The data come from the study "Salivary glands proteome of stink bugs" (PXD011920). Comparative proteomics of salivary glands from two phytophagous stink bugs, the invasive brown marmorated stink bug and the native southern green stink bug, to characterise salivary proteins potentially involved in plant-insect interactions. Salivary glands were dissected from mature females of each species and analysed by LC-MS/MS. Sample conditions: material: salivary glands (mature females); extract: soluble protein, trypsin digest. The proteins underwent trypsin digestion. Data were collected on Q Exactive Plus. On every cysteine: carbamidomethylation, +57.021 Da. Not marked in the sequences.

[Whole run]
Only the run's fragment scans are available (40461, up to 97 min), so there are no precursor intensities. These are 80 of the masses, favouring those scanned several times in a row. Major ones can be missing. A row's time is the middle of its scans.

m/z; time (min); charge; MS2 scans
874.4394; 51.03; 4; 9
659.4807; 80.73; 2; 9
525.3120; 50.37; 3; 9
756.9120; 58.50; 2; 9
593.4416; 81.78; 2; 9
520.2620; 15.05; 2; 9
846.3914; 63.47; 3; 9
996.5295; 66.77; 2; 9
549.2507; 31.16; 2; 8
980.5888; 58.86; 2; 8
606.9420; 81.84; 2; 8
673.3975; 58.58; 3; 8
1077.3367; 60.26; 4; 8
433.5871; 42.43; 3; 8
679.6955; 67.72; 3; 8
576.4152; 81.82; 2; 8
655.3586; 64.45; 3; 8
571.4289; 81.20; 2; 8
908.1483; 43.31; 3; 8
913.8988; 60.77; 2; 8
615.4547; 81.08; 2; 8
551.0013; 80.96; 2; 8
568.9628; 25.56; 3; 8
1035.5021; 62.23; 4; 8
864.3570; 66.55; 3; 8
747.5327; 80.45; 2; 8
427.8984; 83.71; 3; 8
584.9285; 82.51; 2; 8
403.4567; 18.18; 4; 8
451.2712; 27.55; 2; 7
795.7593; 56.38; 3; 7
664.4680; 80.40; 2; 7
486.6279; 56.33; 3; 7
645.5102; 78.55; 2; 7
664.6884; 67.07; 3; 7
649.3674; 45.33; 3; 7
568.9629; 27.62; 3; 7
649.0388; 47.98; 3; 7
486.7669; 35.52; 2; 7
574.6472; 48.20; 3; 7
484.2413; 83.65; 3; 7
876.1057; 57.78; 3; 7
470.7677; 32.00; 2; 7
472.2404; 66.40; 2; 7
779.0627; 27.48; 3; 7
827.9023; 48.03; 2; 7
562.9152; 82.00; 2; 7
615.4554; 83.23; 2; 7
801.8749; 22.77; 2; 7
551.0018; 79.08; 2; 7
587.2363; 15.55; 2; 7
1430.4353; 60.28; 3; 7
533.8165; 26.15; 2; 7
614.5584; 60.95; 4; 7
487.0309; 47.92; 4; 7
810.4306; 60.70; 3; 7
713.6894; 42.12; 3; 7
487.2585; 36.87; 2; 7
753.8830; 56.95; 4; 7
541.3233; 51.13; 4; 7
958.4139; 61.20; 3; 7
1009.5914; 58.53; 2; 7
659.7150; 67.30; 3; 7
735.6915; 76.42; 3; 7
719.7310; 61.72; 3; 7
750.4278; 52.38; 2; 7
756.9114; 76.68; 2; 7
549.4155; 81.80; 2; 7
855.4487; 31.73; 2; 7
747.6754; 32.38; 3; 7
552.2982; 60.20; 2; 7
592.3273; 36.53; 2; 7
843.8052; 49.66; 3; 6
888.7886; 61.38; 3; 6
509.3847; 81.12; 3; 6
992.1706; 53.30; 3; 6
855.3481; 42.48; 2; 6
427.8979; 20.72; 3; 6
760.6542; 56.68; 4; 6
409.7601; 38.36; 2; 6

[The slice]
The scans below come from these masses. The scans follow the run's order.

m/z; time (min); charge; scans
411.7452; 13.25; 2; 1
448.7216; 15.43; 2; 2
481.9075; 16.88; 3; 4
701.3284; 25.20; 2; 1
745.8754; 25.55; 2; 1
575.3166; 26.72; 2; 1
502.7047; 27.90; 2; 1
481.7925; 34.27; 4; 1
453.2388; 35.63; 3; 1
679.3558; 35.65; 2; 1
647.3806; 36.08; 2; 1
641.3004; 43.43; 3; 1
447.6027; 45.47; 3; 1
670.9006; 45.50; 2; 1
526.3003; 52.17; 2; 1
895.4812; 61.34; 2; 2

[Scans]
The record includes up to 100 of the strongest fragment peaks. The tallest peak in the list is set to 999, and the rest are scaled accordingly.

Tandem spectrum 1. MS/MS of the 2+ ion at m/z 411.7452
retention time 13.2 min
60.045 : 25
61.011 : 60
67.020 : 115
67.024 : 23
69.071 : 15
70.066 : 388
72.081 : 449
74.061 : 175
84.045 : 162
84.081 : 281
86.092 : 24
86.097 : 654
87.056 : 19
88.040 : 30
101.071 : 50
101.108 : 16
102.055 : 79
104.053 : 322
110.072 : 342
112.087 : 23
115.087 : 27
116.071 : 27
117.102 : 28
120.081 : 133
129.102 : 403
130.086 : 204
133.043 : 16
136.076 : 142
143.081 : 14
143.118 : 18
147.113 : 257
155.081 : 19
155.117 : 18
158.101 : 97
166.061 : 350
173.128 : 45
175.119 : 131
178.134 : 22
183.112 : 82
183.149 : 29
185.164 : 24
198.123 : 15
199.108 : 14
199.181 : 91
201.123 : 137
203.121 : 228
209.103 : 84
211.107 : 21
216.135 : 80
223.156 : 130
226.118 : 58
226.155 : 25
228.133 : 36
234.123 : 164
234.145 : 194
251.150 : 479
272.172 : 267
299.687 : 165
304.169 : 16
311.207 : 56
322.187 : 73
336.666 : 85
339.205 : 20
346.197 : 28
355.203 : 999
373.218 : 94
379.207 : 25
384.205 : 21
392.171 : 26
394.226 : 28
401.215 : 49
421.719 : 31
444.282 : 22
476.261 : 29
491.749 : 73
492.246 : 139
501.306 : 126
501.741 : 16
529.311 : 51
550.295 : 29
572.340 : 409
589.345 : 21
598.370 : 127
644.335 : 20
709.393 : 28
Best hit: IHAGPISK
How sure: 99%
Annotation: 60.045 imm(S) | 70.066 imm(P) | 84.081 imm(K-NH3) | 86.097 imm(L/I) | 101.108 imm(K) | 110.072 imm(H) | 129.102 y1-H2O | 130.086 y1-NH3 | 147.113 y1 | 155.081 internal GP | 173.128 internal IS-CO | 183.112 internal IS-H2O | 201.123 internal IS | 209.103 internal HA | 216.135 y2-H2O | 223.156 a2 | 226.118 internal AGP | 234.145 y2 | 251.150 b2 | 322.187 b3 | 339.205 internal AGPI | 346.197 y7-H2O^2 | 355.203 y7^2 | 379.207 b4 | 444.282 y4 | 476.261 b5 | 501.306 y5 | 572.340 y6 | 589.345 b6 | 709.393 y7

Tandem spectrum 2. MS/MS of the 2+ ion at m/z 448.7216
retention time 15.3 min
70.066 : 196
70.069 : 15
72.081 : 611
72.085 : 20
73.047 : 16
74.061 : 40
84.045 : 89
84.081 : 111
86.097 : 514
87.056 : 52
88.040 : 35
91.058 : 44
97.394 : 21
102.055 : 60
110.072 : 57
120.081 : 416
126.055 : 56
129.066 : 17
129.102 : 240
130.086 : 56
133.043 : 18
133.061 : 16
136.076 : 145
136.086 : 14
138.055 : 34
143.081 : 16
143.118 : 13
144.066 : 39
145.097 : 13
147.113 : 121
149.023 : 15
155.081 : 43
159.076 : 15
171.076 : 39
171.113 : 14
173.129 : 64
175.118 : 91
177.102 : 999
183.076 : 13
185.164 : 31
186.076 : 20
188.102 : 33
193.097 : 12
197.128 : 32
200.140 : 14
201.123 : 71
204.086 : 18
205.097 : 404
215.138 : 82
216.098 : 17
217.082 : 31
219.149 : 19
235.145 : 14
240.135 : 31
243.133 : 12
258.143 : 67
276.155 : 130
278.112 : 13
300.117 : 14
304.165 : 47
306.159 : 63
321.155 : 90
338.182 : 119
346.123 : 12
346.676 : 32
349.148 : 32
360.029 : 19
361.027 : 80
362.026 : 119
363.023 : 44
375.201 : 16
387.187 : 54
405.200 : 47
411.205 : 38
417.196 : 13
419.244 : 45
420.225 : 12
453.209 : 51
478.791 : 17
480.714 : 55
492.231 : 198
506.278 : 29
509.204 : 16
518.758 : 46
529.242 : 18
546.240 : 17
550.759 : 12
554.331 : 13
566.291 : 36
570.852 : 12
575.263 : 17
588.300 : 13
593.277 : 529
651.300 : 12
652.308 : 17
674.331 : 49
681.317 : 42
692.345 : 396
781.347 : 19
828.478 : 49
Best hit: GFVTSEEK
How sure: 99%
Annotation: 72.081 imm(V) | 74.061 imm(T) | 84.045 imm(E-H2O) | 84.081 imm(K-NH3) | 102.055 imm(E) | 120.081 imm(F) | 129.102 y1-H2O | 130.086 y1-NH3 | 147.113 y1 | 173.129 internal VT-CO | 177.102 a2 | 201.123 internal VT | 205.097 b2 | 217.082 internal SE | 258.143 y2-H2O | 276.155 y2 | 304.165 b3 | 346.123 internal SEE | 346.676 y6^2 | 387.187 y3-H2O | 405.200 y3 | 411.205 y7-H2O^2 | 417.196 internal VTSE | 492.231 y4 | 575.263 y5-H2O | 593.277 y5 | 674.331 y6-H2O | 692.345 y6

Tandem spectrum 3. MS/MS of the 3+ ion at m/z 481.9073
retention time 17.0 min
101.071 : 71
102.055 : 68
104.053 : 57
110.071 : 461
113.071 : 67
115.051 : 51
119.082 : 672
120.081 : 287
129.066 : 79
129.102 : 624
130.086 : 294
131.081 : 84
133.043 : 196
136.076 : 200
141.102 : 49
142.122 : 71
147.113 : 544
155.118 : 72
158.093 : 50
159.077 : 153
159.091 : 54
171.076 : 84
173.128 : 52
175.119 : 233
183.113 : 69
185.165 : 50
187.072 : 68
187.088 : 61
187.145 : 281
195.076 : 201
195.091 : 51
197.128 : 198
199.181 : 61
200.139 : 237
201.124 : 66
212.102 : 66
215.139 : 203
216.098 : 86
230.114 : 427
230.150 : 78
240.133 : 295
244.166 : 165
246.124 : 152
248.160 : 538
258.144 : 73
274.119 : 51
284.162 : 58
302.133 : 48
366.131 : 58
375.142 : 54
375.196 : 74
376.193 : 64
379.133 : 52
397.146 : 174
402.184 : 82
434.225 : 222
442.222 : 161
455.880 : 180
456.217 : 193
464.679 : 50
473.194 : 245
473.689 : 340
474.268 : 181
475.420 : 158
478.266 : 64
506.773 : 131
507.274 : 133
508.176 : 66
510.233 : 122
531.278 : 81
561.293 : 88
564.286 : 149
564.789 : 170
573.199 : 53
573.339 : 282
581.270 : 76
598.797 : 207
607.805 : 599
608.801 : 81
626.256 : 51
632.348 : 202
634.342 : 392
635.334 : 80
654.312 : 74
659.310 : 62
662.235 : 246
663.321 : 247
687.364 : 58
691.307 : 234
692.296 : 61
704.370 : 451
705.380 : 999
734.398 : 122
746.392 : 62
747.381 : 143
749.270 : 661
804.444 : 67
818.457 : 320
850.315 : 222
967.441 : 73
Best hit: no peptide assigned

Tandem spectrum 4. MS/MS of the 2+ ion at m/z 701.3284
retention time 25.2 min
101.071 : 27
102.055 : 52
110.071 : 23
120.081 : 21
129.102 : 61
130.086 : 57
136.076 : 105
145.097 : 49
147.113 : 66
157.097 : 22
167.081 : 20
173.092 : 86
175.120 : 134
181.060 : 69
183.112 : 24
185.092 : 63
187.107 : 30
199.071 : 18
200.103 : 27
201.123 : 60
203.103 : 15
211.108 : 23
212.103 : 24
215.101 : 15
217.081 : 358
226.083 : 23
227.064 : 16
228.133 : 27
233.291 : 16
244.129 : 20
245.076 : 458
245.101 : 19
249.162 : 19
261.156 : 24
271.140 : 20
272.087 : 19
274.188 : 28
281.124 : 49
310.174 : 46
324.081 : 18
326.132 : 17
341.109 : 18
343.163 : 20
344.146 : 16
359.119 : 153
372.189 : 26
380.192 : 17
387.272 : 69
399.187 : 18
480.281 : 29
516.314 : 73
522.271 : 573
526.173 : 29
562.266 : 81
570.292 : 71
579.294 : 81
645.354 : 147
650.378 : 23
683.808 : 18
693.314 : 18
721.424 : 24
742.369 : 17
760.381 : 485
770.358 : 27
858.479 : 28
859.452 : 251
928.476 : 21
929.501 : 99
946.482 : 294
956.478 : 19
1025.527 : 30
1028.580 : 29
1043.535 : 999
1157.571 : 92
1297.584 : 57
Best hit: DENPSVDEELVR
How sure: 99%
Annotation: 102.055 imm(E) | 157.097 internal PS-CO | 167.081 internal PS-H2O | 175.120 y1 | 185.092 internal PS | 187.107 internal SV | 212.103 internal NP | 215.101 internal VD | 217.081 a2 | 227.064 b2-H2O | 245.076 b2 | 274.188 y2 | 326.132 internal VDE-H2O | 341.109 b3-H2O | 344.146 internal VDE | 359.119 b3 | 387.272 y3 | 399.187 internal PSVD | 516.314 y4 | 522.271 y9^2 | 526.173 b5-NH3 | 570.292 y10-H2O^2 | 579.294 y10^2 | 645.354 y5 | 742.369 y6-H2O | 760.381 y6 | 859.452 y7 | 928.476 y8-H2O | 946.482 y8 | 1025.527 y9-H2O | 1043.535 y9 | 1157.571 y10

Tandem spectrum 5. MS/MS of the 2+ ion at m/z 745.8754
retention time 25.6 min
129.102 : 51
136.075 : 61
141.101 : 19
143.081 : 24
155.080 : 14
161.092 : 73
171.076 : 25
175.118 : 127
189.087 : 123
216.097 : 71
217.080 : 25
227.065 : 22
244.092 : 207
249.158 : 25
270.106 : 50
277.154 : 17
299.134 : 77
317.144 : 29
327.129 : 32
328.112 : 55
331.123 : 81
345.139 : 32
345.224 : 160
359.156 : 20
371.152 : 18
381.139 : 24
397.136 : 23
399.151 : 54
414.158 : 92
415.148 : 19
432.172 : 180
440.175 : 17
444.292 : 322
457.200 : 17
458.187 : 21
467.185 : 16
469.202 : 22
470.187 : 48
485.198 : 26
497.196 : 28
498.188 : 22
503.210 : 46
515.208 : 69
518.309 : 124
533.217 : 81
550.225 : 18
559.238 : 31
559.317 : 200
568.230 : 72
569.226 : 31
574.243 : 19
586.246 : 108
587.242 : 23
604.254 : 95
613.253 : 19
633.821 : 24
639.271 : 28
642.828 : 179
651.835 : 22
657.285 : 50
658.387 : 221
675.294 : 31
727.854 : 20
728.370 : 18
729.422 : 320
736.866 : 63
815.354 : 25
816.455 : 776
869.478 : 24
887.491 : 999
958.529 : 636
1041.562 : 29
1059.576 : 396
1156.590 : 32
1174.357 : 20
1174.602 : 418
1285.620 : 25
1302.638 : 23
Best hit: TSQDTAASAVDVGLR
How sure: 99%
Annotation: 143.081 internal AA | 161.092 a2 | 171.076 b2-H2O | 175.118 y1 | 189.087 b2 | 216.097 internal SQ | 217.080 internal DT | 244.092 internal QD | 299.134 b3-H2O | 317.144 b3 | 327.129 internal QDT-H2O | 331.123 internal SQD | 345.139 internal QDT | 345.224 y3 | 359.156 internal DTAA | 414.158 b4-H2O | 415.148 b4-NH3 | 432.172 b4 | 444.292 y4 | 515.208 b5-H2O | 533.217 b5 | 559.317 y5 | 586.246 b6-H2O | 604.254 b6 | 642.828 y13-H2O^2 | 651.835 y13^2 | 657.285 b7-H2O | 658.387 y6 | 675.294 b7 | 729.422 y7 | 736.866 prec-H2O^2 | 815.354 b9-H2O | 816.455 y8 | 869.478 y9-H2O | 887.491 y9 | 958.529 y10 | 1041.562 y11-H2O | 1059.576 y11 | 1156.590 y12-H2O | 1174.602 y12

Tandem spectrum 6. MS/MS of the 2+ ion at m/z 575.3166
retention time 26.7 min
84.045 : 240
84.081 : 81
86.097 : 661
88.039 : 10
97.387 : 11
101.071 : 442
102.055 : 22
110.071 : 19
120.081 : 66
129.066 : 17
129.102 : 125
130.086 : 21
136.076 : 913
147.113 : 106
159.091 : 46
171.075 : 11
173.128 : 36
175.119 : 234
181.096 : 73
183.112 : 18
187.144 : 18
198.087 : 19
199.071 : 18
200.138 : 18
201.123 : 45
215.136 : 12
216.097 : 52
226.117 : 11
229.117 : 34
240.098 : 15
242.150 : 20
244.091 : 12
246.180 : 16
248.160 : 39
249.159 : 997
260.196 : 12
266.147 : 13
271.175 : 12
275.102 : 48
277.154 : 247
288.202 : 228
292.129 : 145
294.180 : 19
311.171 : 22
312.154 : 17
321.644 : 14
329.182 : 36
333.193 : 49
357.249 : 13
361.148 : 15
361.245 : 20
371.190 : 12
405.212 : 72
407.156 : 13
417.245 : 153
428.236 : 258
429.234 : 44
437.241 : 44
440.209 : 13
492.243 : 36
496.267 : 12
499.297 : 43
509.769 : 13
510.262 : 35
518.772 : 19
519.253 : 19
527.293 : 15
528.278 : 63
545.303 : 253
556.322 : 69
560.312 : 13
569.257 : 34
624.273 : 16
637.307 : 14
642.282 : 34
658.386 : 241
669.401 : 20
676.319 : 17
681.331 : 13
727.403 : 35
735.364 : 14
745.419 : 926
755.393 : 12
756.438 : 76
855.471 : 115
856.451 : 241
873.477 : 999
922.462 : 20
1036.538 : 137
Best hit: LYQSLQEIR
How sure: 99%
Annotation: 84.045 imm(E-H2O) | 86.097 imm(L/I) | 101.071 imm(Q) | 102.055 imm(E) | 136.076 imm(Y) | 173.128 internal SL-CO | 175.119 y1 | 183.112 internal SL-H2O | 198.087 internal QS-H2O | 201.123 internal SL | 216.097 internal QS | 242.150 internal LQ | 249.159 a2 | 271.175 y2-NH3 | 277.154 b2 | 288.202 y2 | 292.129 internal YQ | 311.171 internal QSL-H2O | 329.182 internal QSL | 371.190 internal LQE | 405.212 b3 | 417.245 y3 | 428.236 y7-H2O^2 | 437.241 y7^2 | 492.243 b4 | 509.769 y8-H2O^2 | 510.262 y8-NH3^2 | 518.772 y8^2 | 527.293 y4-H2O | 528.278 y4-NH3 | 545.303 y4 | 658.386 y5 | 727.403 y6-H2O | 745.419 y6 | 855.471 y7-H2O | 856.451 y7-NH3 | 873.477 y7 | 1036.538 y8
Probable second peptide in the scan: QQQEQVQVSLGPQVR, 3+, precursor 575.31. Ions: 499.297 y4 | 556.322 y5 | 642.282 b5 | 669.401 y6 | 756.438 y7

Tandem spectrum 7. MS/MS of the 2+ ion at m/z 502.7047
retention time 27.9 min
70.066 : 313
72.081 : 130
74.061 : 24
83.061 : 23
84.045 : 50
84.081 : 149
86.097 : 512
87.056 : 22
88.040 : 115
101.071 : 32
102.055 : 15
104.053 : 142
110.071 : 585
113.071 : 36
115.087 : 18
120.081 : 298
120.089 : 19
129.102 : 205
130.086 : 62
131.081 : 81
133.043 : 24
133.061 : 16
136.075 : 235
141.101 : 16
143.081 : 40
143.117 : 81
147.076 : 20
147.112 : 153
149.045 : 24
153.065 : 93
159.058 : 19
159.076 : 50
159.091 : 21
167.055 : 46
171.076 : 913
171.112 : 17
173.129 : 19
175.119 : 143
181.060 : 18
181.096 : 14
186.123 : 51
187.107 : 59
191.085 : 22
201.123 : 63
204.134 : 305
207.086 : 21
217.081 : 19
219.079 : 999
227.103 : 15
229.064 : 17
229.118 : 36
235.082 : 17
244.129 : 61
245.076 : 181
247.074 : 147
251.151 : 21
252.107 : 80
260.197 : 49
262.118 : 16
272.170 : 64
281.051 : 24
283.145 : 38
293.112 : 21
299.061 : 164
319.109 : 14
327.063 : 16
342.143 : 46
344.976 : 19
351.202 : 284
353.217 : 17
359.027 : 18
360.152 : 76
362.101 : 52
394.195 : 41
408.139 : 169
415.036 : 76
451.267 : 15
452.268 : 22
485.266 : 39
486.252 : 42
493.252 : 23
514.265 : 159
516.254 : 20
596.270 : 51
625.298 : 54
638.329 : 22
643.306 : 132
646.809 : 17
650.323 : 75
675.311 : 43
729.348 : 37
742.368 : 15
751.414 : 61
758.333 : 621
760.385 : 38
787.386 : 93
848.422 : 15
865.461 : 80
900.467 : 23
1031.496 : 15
Best hit: DMDEYFGK
How sure: 99%
Annotation: 84.045 imm(E-H2O) | 84.081 imm(K-NH3) | 88.040 a1 | 102.055 imm(E) | 104.053 imm(M) | 120.081 imm(F) | 129.102 y1-H2O | 130.086 y1-NH3 | 136.075 imm(Y) | 147.112 y1 | 186.123 y2-H2O | 187.107 y2-NH3 | 204.134 y2 | 219.079 a2 | 229.064 b2-H2O | 247.074 b2 | 351.202 y3 | 362.101 b3 | 408.139 internal DEY | 514.265 y4 | 625.298 y5-H2O | 643.306 y5 | 758.333 y6

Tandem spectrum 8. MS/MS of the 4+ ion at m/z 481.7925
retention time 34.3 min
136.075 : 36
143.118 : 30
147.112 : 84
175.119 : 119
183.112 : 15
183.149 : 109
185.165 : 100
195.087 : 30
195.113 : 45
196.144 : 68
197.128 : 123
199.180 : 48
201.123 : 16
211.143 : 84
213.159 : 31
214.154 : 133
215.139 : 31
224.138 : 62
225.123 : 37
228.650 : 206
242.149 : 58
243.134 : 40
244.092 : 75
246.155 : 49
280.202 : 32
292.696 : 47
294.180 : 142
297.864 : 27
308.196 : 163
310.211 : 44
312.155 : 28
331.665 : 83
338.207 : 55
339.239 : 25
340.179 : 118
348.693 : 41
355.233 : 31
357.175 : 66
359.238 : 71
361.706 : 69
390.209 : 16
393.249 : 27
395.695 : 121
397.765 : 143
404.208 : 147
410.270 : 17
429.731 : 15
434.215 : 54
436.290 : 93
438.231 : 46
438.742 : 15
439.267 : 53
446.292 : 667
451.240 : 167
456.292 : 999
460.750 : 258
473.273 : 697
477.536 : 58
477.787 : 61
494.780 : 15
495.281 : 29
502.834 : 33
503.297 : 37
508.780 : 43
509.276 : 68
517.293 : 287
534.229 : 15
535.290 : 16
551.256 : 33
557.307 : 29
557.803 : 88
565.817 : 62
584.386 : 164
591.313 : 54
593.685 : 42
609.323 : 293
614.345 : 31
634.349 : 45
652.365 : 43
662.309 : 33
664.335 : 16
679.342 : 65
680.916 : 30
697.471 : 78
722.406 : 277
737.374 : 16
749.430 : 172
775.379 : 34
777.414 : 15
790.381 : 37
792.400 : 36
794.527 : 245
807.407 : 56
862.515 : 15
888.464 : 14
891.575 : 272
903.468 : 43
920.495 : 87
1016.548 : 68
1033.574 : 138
Best hit: KQGHLDQLLPPLKPLAR
How sure: 99%
Annotation: 175.119 y1 | 183.149 internal LP-CO | 195.087 internal GH | 195.113 internal PP | 211.143 internal LP | 214.154 internal QL-CO | 228.650 y4^2 | 242.149 internal QL | 244.092 internal DQ | 246.155 y2 | 292.696 y5^2 | 297.864 y8^3 | 308.196 internal LPP | 331.665 b6-NH3^2 | 339.239 internal PLK | 340.179 b6^2 | 355.233 internal QLL | 357.175 internal LDQ | 359.238 y3 | 395.695 b7-NH3^2 | 397.765 y7^2 | 404.208 b7^2 | 434.215 b4-NH3 | 436.290 internal PPLK | 439.267 y4-NH3 | 446.292 y8^2 | 451.240 b4 | 456.292 y4 | 460.750 b8^2 | 477.536 prec-NH3^4 | 477.787 prec-NH3^4 M+1 | 502.834 y9^2 | 508.780 b9-NH3^2 | 517.293 b9^2 | 557.307 b10-NH3^2 | 565.817 b10^2 | 584.386 y5 | 614.345 b11^2 | 680.916 y12^2 | 697.471 y6 | 790.381 b7-NH3 | 794.527 y7 | 807.407 b7 | 891.575 y8 | 903.468 b8-NH3 | 920.495 b8 | 1016.548 b9-NH3 | 1033.574 b9

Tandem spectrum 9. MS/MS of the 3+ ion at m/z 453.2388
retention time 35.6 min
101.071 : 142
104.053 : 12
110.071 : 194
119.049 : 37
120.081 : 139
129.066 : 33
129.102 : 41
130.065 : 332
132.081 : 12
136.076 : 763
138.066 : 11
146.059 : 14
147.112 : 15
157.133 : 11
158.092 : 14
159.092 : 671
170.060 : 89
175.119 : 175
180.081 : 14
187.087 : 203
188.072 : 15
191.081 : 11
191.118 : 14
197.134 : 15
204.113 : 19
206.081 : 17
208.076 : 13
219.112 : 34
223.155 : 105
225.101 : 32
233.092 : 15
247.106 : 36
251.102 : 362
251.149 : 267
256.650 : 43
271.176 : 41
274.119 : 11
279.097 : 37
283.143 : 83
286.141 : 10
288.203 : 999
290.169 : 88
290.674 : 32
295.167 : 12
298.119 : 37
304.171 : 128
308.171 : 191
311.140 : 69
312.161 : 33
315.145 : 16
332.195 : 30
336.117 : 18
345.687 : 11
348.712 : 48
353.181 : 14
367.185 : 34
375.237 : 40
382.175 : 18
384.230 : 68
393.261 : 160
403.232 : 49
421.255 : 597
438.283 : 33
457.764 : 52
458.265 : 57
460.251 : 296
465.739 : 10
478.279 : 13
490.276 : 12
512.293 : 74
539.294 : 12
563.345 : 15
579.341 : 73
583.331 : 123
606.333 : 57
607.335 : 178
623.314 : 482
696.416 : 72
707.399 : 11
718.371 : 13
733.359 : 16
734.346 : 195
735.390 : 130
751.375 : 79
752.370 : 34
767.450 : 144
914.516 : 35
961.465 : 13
Best hit: HLGIWQYGDIR
How sure: 99%
Annotation: 101.071 imm(Q) | 110.071 imm(H) | 136.076 imm(Y) | 158.092 y1-NH3 | 159.092 imm(W) | 175.119 y1 | 223.155 a2 | 251.149 b2 | 271.176 y2-NH3 | 286.141 internal GDI | 288.203 y2 | 295.167 b5-H2O^2 | 304.171 b5^2 | 308.171 b3 | 312.161 y5^2 | 315.145 internal WQ | 336.117 internal YGD | 367.185 y6-H2O^2 | 393.261 a4 | 403.232 y3 | 421.255 b4 | 460.251 y4 | 579.341 a5 | 607.335 b5 | 623.314 y5 | 707.399 a6 | 718.371 b6-NH3 | 733.359 y6-H2O | 734.346 y6-NH3 | 735.390 b6 | 751.375 y6

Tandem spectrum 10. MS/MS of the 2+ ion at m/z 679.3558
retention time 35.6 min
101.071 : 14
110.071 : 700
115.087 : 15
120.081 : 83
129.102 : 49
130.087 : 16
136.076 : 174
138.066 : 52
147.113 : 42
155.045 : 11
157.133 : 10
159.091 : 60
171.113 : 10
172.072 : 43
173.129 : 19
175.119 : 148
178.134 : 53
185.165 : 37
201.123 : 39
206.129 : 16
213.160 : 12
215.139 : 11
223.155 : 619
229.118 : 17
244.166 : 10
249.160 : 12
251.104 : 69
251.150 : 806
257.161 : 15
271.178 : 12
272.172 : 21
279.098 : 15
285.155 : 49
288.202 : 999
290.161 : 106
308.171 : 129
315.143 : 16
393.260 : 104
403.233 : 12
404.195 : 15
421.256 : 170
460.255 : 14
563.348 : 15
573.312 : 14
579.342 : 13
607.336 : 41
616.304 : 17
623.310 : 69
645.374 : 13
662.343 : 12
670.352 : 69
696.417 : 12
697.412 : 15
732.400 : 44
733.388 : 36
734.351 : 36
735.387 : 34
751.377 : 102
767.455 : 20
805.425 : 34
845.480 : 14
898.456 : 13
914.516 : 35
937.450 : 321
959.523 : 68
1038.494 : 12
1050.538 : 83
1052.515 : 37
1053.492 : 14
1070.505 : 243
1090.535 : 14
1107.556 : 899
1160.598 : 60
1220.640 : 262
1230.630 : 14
Same neutral mass as scan 9, in a different charge state and at about the same time. Shared peaks include scan 9's b5, b6, y1, y2, y3, y4, y5 and y6.
Best hit: HLGIWQYGDIR
How sure: 99%
Annotation: 101.071 imm(Q) | 110.071 imm(H) | 136.076 imm(Y) | 159.091 imm(W) | 171.113 internal LG | 175.119 y1 | 201.123 internal DI-CO | 223.155 a2 | 229.118 internal DI | 251.150 b2 | 271.178 y2-NH3 | 288.202 y2 | 290.161 b3-H2O | 308.171 b3 | 315.143 internal WQ | 393.260 a4 | 403.233 y3 | 421.256 b4 | 460.255 y4 | 579.342 a5 | 607.336 b5 | 623.310 y5 | 670.352 prec-H2O^2 | 734.351 y6-NH3 | 735.387 b6 | 751.377 y6 | 898.456 b7 | 937.450 y7 | 1050.538 y8 | 1070.505 b9 | 1090.535 y9-NH3 | 1107.556 y9 | 1220.640 y10

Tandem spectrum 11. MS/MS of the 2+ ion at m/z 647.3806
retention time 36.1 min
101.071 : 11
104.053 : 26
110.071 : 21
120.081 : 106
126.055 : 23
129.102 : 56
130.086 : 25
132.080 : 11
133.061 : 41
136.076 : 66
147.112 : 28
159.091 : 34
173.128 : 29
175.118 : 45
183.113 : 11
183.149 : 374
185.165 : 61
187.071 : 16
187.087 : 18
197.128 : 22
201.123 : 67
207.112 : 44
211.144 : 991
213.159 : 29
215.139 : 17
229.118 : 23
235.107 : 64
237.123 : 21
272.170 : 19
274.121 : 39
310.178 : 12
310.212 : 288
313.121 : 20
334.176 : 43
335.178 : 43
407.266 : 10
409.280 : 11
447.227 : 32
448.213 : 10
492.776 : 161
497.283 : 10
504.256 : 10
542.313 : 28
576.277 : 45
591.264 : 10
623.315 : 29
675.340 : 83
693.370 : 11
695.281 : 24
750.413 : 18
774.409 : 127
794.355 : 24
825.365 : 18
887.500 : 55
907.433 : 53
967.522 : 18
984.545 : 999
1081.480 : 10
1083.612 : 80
Best hit: PLVPIVVENTGR
How sure: 99%
Annotation: 175.118 y1 | 183.149 a2 | 185.165 internal LV-CO | 197.128 internal VP | 201.123 internal VE-CO | 211.144 b2 | 213.159 internal LV | 229.118 internal VE | 310.212 b3 | 407.266 b4 | 409.280 internal VPIV | 447.227 y4 | 492.776 y9^2 | 542.313 y10^2 | 576.277 y5 | 675.340 y6 | 774.409 y7 | 887.500 y8 | 967.522 y9-NH3 | 984.545 y9 | 1083.612 y10

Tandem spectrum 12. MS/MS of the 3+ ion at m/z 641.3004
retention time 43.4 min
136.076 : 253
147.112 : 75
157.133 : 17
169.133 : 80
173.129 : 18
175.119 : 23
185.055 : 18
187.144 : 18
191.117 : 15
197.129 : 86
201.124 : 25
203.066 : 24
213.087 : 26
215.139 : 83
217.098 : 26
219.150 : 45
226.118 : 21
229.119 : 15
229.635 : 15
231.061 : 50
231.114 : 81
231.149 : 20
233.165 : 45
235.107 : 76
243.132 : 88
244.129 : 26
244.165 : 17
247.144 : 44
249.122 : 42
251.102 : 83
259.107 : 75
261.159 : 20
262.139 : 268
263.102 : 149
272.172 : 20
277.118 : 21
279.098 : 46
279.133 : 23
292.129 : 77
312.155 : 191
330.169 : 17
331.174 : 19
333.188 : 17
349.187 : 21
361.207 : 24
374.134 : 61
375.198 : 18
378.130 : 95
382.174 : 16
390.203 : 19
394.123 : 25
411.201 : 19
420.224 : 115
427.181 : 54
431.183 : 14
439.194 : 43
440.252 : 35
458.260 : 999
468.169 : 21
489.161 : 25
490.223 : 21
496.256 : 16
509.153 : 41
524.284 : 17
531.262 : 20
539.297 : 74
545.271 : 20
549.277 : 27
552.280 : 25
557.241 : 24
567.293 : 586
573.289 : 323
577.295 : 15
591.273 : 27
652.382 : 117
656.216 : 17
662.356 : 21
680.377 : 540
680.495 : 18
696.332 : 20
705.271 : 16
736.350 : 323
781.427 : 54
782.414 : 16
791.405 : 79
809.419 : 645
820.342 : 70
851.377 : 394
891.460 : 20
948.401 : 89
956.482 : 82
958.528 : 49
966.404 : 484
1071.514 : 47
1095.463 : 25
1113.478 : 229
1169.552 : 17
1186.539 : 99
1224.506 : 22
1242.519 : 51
Best hit: KGYAFIEFDDYDPVDK
How sure: 99%
Annotation: 136.076 imm(Y) | 147.112 y1 | 169.133 internal PV-CO | 197.129 internal PV | 203.066 internal DD-CO | 213.087 internal DP | 215.139 internal IE-CO | 229.635 y4^2 | 231.061 internal DD | 233.165 internal FI-CO | 235.107 internal YA | 243.132 internal IE | 244.129 y2-H2O | 249.122 internal EF-CO | 251.102 internal DY-CO | 259.107 internal EF-H2O | 261.159 internal FI | 262.139 y2 | 263.102 internal FD | 277.118 internal EF | 279.098 internal DY | 292.129 internal GYA | 312.155 internal DPV | 331.174 b3-H2O | 349.187 b3 | 361.207 y3 | 378.130 internal FDD | 382.174 internal YAF | 390.203 internal FIE | 394.123 internal DDY | 420.224 b4 | 427.181 internal DPVD | 439.194 internal GYAF | 440.252 y4-H2O | 458.260 y4 | 509.153 internal DDYD | 539.297 a5 | 549.277 b5-H2O | 557.241 y9^2 | 567.293 b5 | 573.289 y5 | 652.382 a6 | 680.377 b6 | 736.350 y6 | 781.427 a7 | 791.405 b7-H2O | 809.419 b7 | 851.377 y7 | 948.401 y8-H2O | 956.482 b8 | 966.404 y8 | 1071.514 b9 | 1095.463 y9-H2O | 1113.478 y9 | 1186.539 b10 | 1224.506 y10-H2O | 1242.519 y10
Probable second peptide in the scan: VFEVSLADLQNDTDAER, 3+, precursor 641.31. Ions: 175.119 y1 | 247.144 b2 | 375.198 y3 | 490.223 y4 | 591.273 y5 | 820.342 y7

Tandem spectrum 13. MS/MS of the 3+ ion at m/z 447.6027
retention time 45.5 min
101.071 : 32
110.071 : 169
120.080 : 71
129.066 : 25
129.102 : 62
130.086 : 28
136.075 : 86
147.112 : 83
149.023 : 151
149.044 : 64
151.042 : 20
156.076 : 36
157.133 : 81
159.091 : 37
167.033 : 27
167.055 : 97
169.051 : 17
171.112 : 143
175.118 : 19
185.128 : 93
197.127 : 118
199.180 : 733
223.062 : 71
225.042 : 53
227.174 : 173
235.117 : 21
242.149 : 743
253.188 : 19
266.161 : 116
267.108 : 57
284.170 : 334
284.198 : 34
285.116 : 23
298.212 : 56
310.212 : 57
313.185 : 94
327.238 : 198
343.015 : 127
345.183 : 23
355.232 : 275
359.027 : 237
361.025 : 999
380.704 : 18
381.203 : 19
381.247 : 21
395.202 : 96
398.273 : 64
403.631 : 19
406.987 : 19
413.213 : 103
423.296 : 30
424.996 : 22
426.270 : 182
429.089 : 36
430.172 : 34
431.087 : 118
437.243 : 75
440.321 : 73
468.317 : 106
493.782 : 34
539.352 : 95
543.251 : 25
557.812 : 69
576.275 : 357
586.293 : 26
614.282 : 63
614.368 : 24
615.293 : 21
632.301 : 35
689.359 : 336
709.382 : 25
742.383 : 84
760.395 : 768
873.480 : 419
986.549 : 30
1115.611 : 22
Best hit: ILGALLAIYEHK
How sure: 99%
Annotation: 101.071 internal GA-CO | 110.071 imm(H) | 129.066 internal GA | 129.102 y1-H2O | 130.086 y1-NH3 | 136.075 imm(Y) | 147.112 y1 | 157.133 internal AL-CO | 171.112 internal LG | 185.128 internal AL | 199.180 a2 | 227.174 b2 | 242.149 internal LGA | 266.161 y2-H2O | 267.108 internal EH | 284.170 y2 | 284.198 b3 | 298.212 internal ALL | 327.238 a4 | 345.183 y5^2 | 355.232 b4 | 380.704 y6^2 | 395.202 y3-H2O | 413.213 y3 | 430.172 internal YEH | 437.243 y7^2 | 440.321 a5 | 468.317 b5 | 493.782 y8^2 | 543.251 internal IYEH | 557.812 y10^2 | 576.275 y4 | 689.359 y5 | 742.383 y6-H2O | 760.395 y6 | 873.480 y7

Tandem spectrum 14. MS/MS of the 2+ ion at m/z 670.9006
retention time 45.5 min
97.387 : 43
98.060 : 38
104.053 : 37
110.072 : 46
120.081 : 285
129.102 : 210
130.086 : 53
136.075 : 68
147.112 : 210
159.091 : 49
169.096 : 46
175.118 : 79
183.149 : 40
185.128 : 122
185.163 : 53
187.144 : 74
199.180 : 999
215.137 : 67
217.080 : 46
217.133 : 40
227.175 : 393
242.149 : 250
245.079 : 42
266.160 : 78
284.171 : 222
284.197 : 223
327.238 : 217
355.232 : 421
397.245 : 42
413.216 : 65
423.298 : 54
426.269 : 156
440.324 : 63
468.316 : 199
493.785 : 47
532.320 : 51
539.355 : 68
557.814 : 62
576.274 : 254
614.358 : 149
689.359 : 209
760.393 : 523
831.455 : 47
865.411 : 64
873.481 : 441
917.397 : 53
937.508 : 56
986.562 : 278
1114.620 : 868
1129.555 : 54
The same neutral mass as scan 13, at another charge and at about the same time. The peaks in common include that scan's y2, y3, y4, y5, y6, y7, y8^2 and y10^2.
Best hit: ILGALLAIYEHK
How sure: 99%
Annotation: 110.072 imm(H) | 129.102 y1-H2O | 130.086 y1-NH3 | 136.075 imm(Y) | 147.112 y1 | 185.128 internal AL | 199.180 a2 | 227.175 b2 | 242.149 internal LGA | 266.160 y2-H2O | 284.171 y2 | 284.197 b3 | 327.238 a4 | 355.232 b4 | 413.216 y3 | 440.324 a5 | 468.316 b5 | 493.785 y8^2 | 557.814 y10^2 | 576.274 y4 | 614.358 y11^2 | 689.359 y5 | 760.393 y6 | 873.481 y7 | 986.562 y8 | 1114.620 y10

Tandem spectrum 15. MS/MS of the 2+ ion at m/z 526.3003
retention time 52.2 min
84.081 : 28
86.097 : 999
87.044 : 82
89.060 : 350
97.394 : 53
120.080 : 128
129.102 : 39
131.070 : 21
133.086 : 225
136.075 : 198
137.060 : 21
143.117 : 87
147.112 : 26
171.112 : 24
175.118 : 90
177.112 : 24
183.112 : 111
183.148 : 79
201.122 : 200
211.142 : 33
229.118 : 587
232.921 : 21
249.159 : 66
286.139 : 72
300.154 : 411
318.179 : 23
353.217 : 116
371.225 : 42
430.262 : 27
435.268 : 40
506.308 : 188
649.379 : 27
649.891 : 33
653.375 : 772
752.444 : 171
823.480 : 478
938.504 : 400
Best hit: IDAVFALFR
How sure: 99%
Annotation: 86.097 imm(L/I) | 120.080 imm(F) | 143.117 internal AV-CO | 171.112 internal AV | 175.118 y1 | 201.122 a2 | 229.118 b2 | 286.139 internal DAV | 300.154 b3 | 318.179 internal AVF | 435.268 y3 | 506.308 y4 | 653.375 y5 | 752.444 y6 | 823.480 y7 | 938.504 y8

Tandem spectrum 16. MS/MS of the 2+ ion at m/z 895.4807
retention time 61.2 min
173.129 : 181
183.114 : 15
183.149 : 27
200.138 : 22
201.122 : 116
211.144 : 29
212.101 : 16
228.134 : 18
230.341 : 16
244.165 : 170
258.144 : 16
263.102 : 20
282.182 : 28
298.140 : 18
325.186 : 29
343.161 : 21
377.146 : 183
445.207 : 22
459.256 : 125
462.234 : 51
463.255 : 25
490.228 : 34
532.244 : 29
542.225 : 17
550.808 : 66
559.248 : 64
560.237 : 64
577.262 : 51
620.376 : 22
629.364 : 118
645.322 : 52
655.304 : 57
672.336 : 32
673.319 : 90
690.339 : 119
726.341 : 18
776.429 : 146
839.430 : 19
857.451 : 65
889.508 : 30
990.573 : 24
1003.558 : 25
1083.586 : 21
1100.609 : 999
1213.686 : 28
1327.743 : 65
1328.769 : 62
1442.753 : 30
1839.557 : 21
Best hit: SIFDNLPNIFGISQPK
How sure: 99%
Annotation: 173.129 a2 | 183.114 b2-H2O | 183.149 internal LP-CO | 200.138 internal NL-CO | 201.122 b2 | 211.144 internal LP | 212.101 internal PN | 228.134 internal NL | 244.165 y2 | 258.144 internal GIS | 263.102 internal FD | 325.186 internal NLP | 343.161 internal DNL | 377.146 internal FDN | 445.207 b4-H2O | 459.256 y4 | 490.228 internal IFDN | 550.808 y10^2 | 559.248 b5-H2O | 560.237 b5-NH3 | 577.262 b5 | 629.364 y6 | 672.336 b6-H2O | 673.319 b6-NH3 | 690.339 b6 | 776.429 y7 | 889.508 y8 | 1003.558 y9 | 1083.586 y10-NH3 | 1100.609 y10 | 1213.686 y11 | 1327.743 y12 | 1442.753 y13

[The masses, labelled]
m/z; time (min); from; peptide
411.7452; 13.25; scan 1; IHAGPISK
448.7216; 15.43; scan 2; GFVTSEEK
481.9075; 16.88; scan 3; unknown
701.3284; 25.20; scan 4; DENPSVDEELVR
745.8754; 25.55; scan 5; TSQDTAASAVDVGLR
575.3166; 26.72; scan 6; LYQSLQEIR
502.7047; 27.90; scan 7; DMDEYFGK
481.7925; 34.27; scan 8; KQGHLDQLLPPLKPLAR
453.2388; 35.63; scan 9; HLGIWQYGDIR
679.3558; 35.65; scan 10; HLGIWQYGDIR
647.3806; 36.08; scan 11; PLVPIVVENTGR
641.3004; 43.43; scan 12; KGYAFIEFDDYDPVDK
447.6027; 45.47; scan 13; ILGALLAIYEHK
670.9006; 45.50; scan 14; ILGALLAIYEHK
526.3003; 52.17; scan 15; IDAVFALFR
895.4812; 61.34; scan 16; SIFDNLPNIFGISQPK